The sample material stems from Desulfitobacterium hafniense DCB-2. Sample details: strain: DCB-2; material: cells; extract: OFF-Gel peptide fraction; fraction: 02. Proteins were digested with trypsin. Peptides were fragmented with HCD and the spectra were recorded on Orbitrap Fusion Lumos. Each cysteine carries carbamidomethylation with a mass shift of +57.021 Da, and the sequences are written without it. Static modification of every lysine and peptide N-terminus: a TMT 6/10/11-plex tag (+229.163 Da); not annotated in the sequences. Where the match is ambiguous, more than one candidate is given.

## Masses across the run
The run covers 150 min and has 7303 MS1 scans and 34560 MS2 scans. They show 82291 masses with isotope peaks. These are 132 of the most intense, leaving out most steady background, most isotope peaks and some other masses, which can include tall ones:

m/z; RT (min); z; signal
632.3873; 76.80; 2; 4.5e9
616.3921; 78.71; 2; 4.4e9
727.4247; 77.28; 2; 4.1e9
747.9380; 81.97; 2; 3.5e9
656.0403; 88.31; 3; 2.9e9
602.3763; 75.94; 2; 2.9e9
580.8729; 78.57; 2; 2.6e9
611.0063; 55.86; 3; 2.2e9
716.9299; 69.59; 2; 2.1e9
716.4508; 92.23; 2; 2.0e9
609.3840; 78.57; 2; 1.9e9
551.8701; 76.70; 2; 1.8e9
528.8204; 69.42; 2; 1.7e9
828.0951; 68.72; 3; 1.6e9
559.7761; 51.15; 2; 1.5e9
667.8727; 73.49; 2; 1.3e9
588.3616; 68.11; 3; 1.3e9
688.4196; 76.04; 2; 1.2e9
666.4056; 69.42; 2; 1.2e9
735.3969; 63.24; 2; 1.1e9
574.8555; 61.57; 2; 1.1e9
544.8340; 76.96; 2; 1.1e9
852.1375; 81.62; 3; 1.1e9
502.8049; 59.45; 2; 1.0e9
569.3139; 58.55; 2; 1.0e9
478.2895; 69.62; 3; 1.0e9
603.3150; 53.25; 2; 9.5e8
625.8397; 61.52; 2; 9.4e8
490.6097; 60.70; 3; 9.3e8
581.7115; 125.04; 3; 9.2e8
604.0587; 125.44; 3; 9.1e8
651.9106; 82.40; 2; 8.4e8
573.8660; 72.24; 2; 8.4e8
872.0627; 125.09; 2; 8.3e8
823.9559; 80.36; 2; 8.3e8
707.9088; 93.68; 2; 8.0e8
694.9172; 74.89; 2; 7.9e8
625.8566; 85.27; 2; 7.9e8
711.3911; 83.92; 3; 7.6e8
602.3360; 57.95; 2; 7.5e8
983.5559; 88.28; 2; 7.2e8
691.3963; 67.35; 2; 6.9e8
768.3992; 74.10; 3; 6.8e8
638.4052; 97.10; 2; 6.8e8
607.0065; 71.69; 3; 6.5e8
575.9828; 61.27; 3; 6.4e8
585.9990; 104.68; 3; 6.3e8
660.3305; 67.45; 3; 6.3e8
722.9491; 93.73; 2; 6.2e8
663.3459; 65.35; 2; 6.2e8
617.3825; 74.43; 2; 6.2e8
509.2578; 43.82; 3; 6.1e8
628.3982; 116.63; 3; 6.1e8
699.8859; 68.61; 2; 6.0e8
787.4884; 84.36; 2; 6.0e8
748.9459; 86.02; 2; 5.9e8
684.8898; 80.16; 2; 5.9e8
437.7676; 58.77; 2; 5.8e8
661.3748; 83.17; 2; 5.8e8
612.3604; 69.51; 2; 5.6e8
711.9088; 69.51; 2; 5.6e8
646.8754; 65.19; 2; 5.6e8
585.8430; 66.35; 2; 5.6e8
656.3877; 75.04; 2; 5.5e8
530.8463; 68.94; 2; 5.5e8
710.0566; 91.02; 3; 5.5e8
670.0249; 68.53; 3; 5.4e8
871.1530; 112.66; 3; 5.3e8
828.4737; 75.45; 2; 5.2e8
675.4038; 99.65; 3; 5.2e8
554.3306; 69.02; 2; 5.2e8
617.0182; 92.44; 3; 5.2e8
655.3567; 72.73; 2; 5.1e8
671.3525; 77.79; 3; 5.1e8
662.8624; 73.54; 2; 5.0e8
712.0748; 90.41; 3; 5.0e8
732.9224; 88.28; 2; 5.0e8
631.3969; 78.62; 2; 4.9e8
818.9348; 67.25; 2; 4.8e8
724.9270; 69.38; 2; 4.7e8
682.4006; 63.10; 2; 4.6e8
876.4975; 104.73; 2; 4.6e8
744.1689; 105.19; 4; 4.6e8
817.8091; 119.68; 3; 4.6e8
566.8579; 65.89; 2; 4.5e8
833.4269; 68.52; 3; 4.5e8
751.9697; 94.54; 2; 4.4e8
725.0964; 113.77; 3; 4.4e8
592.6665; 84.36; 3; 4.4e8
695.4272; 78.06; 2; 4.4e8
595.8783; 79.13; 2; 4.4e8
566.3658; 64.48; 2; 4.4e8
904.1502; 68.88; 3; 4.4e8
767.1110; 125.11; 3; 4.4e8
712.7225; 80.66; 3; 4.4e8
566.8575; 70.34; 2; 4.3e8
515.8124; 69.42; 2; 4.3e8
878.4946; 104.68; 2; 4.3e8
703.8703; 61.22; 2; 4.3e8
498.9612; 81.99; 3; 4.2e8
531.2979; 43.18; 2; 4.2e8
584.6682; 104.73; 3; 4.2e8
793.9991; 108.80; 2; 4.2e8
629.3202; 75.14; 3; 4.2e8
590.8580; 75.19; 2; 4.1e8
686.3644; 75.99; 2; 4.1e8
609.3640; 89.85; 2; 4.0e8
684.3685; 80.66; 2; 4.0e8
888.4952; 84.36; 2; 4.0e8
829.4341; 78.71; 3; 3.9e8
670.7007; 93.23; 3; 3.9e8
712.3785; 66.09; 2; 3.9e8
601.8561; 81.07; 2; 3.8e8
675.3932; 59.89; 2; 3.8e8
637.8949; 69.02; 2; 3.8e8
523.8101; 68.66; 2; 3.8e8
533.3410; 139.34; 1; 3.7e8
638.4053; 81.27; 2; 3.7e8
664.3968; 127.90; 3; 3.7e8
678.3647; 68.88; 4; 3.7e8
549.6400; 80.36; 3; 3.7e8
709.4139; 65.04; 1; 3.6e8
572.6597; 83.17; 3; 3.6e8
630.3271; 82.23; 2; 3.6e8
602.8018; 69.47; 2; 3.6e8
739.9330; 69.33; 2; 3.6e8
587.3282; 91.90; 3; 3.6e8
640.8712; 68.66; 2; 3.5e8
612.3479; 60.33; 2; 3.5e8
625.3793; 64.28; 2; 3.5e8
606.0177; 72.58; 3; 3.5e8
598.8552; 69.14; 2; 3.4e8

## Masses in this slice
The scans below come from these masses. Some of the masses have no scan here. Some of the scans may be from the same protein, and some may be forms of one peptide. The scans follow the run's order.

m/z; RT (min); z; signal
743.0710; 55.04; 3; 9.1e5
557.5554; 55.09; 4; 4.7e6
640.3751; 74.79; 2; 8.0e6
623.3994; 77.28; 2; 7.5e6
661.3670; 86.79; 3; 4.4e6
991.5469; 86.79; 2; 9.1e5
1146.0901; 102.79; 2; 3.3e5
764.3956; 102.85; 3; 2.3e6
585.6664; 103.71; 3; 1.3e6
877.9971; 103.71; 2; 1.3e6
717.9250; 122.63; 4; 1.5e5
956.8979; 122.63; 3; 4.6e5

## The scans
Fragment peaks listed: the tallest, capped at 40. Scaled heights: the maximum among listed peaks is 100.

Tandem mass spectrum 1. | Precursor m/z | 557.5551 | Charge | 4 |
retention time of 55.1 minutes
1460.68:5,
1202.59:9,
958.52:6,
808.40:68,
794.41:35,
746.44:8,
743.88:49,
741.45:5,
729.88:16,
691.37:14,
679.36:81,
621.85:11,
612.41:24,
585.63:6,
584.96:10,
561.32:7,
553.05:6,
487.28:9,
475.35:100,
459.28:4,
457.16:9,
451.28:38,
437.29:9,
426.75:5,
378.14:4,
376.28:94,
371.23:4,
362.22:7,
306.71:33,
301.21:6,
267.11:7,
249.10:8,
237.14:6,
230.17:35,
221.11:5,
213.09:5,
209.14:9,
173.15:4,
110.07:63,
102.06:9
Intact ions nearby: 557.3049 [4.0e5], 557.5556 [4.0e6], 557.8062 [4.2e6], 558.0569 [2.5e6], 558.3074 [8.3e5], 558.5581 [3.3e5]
What each peak is: y1 +K at 376.28, y2 +V at 475.35, y3 +H at 612.41, y3^2 at 306.71, y4 +E at 741.45, y4^2 at 371.23, b1 +A at 301.21, b3 +GE at 487.28, b5^2 +GK at 451.28, b8^2 +PDE at 621.85, b9^2 +D at 679.36, b10^2 +E at 743.88, b11^2 +E at 808.40, b12^3 +H at 584.96, y4-18^2 at 362.22, y5-18^2 at 426.75, a3 at 459.28, precursor-18^4 at 553.05, HV-28 internal at 209.14, PD internal at 213.09, HV internal at 237.14, EH-18 internal at 249.10, EH internal at 267.11, PDED internal at 457.16, imm E at 102.06, imm H at 110.07, tag ion at 230.17
Peptide call: AGEGKPDEDEEHVK
Confidence: confident
Runners-up: none

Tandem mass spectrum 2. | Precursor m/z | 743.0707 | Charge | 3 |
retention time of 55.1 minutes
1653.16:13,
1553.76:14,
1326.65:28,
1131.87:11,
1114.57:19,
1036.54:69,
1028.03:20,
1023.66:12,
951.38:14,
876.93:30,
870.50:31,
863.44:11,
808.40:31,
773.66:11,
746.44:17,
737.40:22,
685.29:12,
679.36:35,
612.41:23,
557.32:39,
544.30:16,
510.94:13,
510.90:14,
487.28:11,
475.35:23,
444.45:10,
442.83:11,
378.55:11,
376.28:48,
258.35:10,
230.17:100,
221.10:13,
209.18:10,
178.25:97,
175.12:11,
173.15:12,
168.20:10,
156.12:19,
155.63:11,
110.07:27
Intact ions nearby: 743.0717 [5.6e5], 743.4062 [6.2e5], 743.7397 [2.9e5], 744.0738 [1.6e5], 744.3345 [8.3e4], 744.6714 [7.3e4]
Same neutral mass as scan 1, at another charge and at about the same time. The peaks in common include that scan's b3, b9^2, b11^2, y1, y2 and y3.
What each peak is: y1 +K at 376.28, y2 +V at 475.35, y3 +H at 612.41, y5 +EE at 870.50, y7 +ED at 1114.57, y9 +PD at 1326.65, b3 +AGE at 487.28, b4 +G at 544.30, b7^2 +KPD at 557.32, b9^2 +ED at 679.36, b11^2 +EE at 808.40, b12^2 +H at 876.93, precursor-17^3 at 737.40, imm H at 110.07, tag ion at 230.17
Peptide call: AGEGKPDEDEEHVK
Confidence: confident
Runners-up: none

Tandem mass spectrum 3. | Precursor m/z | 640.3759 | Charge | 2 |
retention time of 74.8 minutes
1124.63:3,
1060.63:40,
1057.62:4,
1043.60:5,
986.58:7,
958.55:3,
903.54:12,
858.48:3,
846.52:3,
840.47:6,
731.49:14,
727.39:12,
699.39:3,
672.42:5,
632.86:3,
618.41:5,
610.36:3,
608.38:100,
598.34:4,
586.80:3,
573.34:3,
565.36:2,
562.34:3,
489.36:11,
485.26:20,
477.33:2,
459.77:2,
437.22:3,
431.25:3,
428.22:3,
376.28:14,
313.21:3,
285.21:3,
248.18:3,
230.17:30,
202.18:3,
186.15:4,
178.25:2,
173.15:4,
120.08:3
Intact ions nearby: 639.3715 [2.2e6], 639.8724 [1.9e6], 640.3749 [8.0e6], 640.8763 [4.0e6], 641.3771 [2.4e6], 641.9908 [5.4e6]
What each peak is: y1 +K at 376.28, y2 +L at 489.36, y3 +E at 618.41, y4 +L at 731.49, y5 +D at 846.52, y6 +G at 903.54, b3-64 at 485.26, b4-64 at 598.34, b5-64 at 727.39, b6-64 at 840.47, precursor-64^2 at 608.38, tag ion at 230.17
Peptide call: M(ox)GDLELK
Confidence: confident
Runners-up: none

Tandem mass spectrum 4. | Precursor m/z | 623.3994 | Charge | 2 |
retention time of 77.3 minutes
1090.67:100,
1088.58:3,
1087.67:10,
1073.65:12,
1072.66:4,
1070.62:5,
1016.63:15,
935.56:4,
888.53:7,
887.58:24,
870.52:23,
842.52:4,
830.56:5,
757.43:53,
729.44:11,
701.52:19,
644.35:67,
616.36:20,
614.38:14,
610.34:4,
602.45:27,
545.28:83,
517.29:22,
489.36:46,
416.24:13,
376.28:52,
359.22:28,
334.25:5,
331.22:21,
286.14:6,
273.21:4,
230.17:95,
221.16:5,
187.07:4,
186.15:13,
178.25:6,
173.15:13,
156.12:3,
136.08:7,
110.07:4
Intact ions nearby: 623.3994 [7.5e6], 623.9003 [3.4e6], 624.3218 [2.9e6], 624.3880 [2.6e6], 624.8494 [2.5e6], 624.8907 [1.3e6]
What each peak is: y1 +K at 376.28, y2 +L at 489.36, y3 +I at 602.45, y4 +V at 701.52, y5 +E at 830.56, y6 +G at 887.58, b1 +E at 359.22, b2 +G at 416.24, b3 +E at 545.28, b4 +V at 644.35, b5 +I at 757.43, b6 +L at 870.52, a1 at 331.22, a3 at 517.29, a4 at 616.36, a5 at 729.44, a6 at 842.52, GE internal at 187.07, GEV internal at 286.14, tag ion at 230.17
Peptide call: EGEVILK
Confidence: confident
Runners-up: none

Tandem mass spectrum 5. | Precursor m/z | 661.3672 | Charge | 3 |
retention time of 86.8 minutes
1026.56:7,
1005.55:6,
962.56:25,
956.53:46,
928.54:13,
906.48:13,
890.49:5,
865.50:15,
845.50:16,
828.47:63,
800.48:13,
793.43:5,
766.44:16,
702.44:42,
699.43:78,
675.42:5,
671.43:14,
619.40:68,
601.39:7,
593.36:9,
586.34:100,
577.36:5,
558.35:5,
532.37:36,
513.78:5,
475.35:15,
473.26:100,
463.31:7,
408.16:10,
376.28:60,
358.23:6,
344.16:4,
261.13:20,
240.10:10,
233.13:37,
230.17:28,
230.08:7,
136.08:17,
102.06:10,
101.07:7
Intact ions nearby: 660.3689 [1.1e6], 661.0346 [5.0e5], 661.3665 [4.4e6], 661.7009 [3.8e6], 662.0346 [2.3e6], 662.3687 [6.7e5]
What each peak is: y1 +K at 376.28, y2 +V at 475.35, y3 +G at 532.37, y4 +S at 619.40, y5 +M(ox) at 766.44, y7 +PY at 1026.56, y7^2 at 513.78, b2 +GA at 358.23, b3 +D at 473.26, b4 +L at 586.34, b5 +L at 699.43, b6 +E at 828.47, b7 +Q at 956.53, y4-18 at 601.39, y5-64 at 702.44, y6-64 at 865.50, y7-64 at 962.56, a4 at 558.35, a5 at 671.43, a6 at 800.48, a7 at 928.54, PY-28 internal at 233.13, PY internal at 261.13, PYM(ox) internal at 408.16, imm Q at 101.07, imm E at 102.06, imm Y at 136.08, tag ion at 230.17
Peptide call: GADLLEQPYM(ox)SGVK
Confidence: confident
Runners-up: none

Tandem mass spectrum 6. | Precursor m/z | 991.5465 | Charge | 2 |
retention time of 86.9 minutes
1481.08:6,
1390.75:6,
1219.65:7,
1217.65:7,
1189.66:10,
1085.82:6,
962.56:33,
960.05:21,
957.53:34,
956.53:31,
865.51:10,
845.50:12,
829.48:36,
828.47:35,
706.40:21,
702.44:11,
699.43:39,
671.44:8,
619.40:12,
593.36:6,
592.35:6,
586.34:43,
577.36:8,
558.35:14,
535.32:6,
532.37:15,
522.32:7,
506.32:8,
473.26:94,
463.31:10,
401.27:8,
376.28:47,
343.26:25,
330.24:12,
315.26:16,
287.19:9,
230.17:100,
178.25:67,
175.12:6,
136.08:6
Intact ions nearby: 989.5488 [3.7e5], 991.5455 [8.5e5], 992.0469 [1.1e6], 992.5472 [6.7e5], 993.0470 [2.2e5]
Same neutral mass as scan 5, in a different charge state and at about the same time. Recurring here: scan 5's b3, b4, b5, b6, b7, y1, y3 and y4.
What each peak is: y1 +K at 376.28, y3 +GV at 532.37, y4 +S at 619.40, b1 +G at 287.19, b3 +AD at 473.26, b4 +L at 586.34, b5 +L at 699.43, b6 +E at 828.47, b7 +Q at 956.53, y5-64 at 702.44, y6-64 at 865.51, y7-64 at 962.56, a2 at 330.24, a4 at 558.35, a5 at 671.44, imm Y at 136.08, tag ion at 230.17, b6+i at 829.48, b7+i at 957.53
Peptide call: GADLLEQPYM(ox)SGVK
Confidence: confident
Runners-up: none

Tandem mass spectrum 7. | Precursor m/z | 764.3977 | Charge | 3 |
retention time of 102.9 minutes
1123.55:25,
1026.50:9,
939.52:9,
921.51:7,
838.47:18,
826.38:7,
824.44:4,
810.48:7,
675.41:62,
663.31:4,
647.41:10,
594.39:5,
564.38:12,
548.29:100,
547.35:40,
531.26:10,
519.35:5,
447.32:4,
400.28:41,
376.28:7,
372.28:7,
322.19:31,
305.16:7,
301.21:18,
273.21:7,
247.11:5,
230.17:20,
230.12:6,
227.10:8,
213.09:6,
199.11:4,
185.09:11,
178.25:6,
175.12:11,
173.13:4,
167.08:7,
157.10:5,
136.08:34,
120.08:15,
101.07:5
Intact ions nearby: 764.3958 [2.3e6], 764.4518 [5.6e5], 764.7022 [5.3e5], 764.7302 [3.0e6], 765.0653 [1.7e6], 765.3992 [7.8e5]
What each peak is: y1 +R at 175.12, y2 +F at 322.19, y4 +PE at 548.29, y5 +D at 663.31, y6 +Y at 826.38, y8 +SI at 1026.50, y9 +P at 1123.55, b1 +A at 301.21, b2 +V at 400.28, b3 +F at 547.35, b4 +Q at 675.41, b5 +Y at 838.47, b6 +T at 939.52, y2-17 at 305.16, y4-17 at 531.26, b6-18 at 921.51, a1 at 273.21, a2 at 372.28, a3 at 519.35, a4 at 647.41, a5 at 810.48, PS-28 internal at 157.10, PS-18 internal at 167.08, PS internal at 185.09, TP internal at 199.11, DP internal at 213.09, PE internal at 227.10, TQ internal at 230.12, imm Q at 101.07, imm F at 120.08, imm Y at 136.08, tag ion at 230.17
Peptide call: AVFQYTQTPSIYDPEFR
Confidence: confident
Runners-up: none

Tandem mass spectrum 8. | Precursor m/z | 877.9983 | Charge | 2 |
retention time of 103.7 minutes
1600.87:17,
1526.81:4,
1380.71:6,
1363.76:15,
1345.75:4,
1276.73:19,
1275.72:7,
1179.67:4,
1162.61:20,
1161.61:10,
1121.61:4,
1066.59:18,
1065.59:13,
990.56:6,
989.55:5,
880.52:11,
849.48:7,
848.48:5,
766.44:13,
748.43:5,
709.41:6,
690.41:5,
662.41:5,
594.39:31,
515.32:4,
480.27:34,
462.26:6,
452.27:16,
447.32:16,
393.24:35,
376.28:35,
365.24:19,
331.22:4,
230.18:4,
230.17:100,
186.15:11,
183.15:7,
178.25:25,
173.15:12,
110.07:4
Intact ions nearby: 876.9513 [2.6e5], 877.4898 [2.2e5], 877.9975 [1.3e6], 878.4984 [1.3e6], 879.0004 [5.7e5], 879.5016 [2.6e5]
What each peak is: y1 +K at 376.28, y2 +A at 447.32, y3 +F at 594.39, y4 +D at 709.41, y5 +G at 766.44, y8 +GEL at 1065.59, y10 +PI at 1275.72, b1 +Y at 393.24, b2 +S at 480.27, b4 +PI at 690.41, b7 +GEL at 989.55, b9 +GD at 1161.61, y5-18 at 748.43, y7-18 at 990.56, b2-18 at 462.26, a1 at 365.24, a2 at 452.27, a4 at 662.41, tag ion at 230.17, y8+i at 1066.59
Peptide call: YSPIGELGDFAK
Confidence: confident
Runners-up: none

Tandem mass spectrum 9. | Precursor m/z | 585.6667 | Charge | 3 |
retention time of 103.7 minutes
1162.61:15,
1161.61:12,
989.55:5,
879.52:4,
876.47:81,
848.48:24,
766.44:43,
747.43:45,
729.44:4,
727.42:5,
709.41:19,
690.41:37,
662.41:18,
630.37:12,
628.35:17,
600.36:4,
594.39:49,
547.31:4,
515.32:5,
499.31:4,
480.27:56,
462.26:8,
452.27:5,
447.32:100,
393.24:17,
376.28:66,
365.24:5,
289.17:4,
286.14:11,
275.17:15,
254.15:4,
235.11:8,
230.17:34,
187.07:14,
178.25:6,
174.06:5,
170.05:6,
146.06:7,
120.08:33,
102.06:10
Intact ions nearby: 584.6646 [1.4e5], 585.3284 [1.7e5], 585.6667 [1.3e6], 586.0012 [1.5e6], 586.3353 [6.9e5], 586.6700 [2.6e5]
Same neutral mass as scan 8, at another charge and at about the same time. Shared peaks include that scan's b4, b7, b9, y1, y2, y3, y4 and y5.
What each peak is: y1 +K at 376.28, y2 +A at 447.32, y3 +F at 594.39, y4 +D at 709.41, y5 +G at 766.44, y6 +L at 879.52, b1 +Y at 393.24, b2 +S at 480.27, b4 +PI at 690.41, b5 +G at 747.43, b6 +E at 876.47, b7 +L at 989.55, b9 +GD at 1161.61, b2-18 at 462.26, a1 at 365.24, a2 at 452.27, a4 at 662.41, a6 at 848.48, GE internal at 187.07, LGD internal at 286.14, imm E at 102.06, imm F at 120.08, tag ion at 230.17, b9+i at 1162.61
Peptide call: YSPIGELGDFAK
Confidence: confident
Runners-up: none

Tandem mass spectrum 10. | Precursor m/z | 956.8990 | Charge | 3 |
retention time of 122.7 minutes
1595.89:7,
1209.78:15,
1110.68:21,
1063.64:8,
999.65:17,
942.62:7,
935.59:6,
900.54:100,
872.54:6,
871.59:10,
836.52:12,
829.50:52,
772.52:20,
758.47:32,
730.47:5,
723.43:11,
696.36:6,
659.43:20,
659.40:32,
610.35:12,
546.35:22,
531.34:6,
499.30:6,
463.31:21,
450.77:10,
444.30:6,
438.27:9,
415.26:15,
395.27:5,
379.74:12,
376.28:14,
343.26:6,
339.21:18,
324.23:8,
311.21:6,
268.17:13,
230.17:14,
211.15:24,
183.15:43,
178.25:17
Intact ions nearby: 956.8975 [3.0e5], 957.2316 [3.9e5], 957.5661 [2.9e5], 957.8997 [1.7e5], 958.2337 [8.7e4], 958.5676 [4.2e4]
What each peak is: y1 +K at 376.28, y2 +S at 463.31, y3 +M(ox) at 610.35, y4 +L at 723.43, y5 +I at 836.52, y6 +V at 935.59, y8 +GA at 1063.64, b1 +L at 343.26, b2 +T at 444.30, b3 +S at 531.34, b4 +Q at 659.40, b5 +V at 758.47, b6 +A at 829.50, b7 +A at 900.54, b9 +PI at 1110.68, b14 at 1595.89, y3-64 at 546.35, y4-64 at 659.43, y5-64 at 772.52, y6-64 at 871.59, y7-64 at 942.62, y8-64 at 999.65, y10-64 at 1209.78, a5 at 730.47, a7 at 872.54, PI-28 internal at 183.15, PI internal at 211.15, PIG internal at 268.17, PII internal at 324.23, VAAP internal at 339.21, APII internal at 395.27, PIGAV internal at 438.27, tag ion at 230.17
Peptide call: LTSQVAAPIIAEGDPIGAVILM(ox)SK
Confidence: confident
Runners-up: none

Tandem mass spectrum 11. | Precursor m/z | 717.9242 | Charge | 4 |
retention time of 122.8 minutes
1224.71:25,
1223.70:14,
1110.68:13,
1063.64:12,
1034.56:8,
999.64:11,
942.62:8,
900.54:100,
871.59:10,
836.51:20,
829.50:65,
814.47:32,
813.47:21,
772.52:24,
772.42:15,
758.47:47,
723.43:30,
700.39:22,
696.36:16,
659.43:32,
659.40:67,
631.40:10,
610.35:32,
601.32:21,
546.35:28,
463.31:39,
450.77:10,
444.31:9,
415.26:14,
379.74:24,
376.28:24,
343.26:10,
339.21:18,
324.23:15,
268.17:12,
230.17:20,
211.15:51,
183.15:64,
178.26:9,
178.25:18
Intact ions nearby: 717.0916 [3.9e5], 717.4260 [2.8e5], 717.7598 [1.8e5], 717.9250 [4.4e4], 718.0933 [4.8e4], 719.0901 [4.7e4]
The same neutral mass as scan 10, at another charge and at about the same time. Recurring here: that scan's b7, b9, y1, y2, y3, y4, y5 and y8.
What each peak is: y1 +K at 376.28, y2 +S at 463.31, y3 +M(ox) at 610.35, y4 +L at 723.43, y5 +I at 836.51, y8 +GAV at 1063.64, b1 +L at 343.26, b2 +T at 444.31, b4 +SQ at 659.40, b5 +V at 758.47, b6 +A at 829.50, b7 +A at 900.54, b9 +PI at 1110.68, y3-64 at 546.35, y4-64 at 659.43, y5-64 at 772.52, y6-64 at 871.59, y7-64 at 942.62, y8-64 at 999.64, a4 at 631.40, PI-28 internal at 183.15, PI internal at 211.15, PIG internal at 268.17, PII internal at 324.23, VAAP internal at 339.21, tag ion at 230.17
Peptide call: LTSQVAAPIIAEGDPIGAVILM(ox)SK
Confidence: confident
Runners-up: none

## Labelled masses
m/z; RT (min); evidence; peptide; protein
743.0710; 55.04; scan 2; AGEGKPDEDEEHVK; Transcriptional regulator, AbrB family (B8FZB9)
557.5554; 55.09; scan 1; AGEGKPDEDEEHVK; Transcriptional regulator, AbrB family (B8FZB9)
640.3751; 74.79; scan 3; M(ox)GDLELK; Transcriptional regulator, AbrB family (B8FZB9)
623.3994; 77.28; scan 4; EGEVILK; Transcriptional regulator, AbrB family (B8FZB9)
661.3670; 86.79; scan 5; GADLLEQPYM(ox)SGVK; Superfamily I DNA/RNA helicase (B8FV53)
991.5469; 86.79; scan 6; GADLLEQPYM(ox)SGVK; Superfamily I DNA/RNA helicase (B8FV53)
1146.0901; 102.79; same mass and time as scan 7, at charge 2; AVFQYTQTPSIYDPEFR; Superfamily I DNA/RNA helicase (B8FV53)
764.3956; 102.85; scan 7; AVFQYTQTPSIYDPEFR; Superfamily I DNA/RNA helicase (B8FV53)
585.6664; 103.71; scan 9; YSPIGELGDFAK; Transcriptional regulator, AbrB family (B8FZB9)
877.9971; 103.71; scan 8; YSPIGELGDFAK; Transcriptional regulator, AbrB family (B8FZB9)
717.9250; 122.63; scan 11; LTSQVAAPIIAEGDPIGAVILM(ox)SK; Transcriptional regulator, AbrB family (B8FZB9)
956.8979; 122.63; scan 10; LTSQVAAPIIAEGDPIGAVILM(ox)SK; Transcriptional regulator, AbrB family (B8FZB9)

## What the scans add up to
- Scans 1, 2, 3, 4, 8, 9, 10 and 11: 5 peptides of Transcriptional regulator, AbrB family (Dhaf_0133, B8FZB9). These scans cover residues 41-47, 49-60, 116-153 and 159-165 of its 180 residues.
- Scans 5, 6 and 7: 2 peptides of Superfamily I DNA/RNA helicase (Dhaf_0634, B8FV53). These scans cover residues 19-32 and 125-141 of its 1584 residues.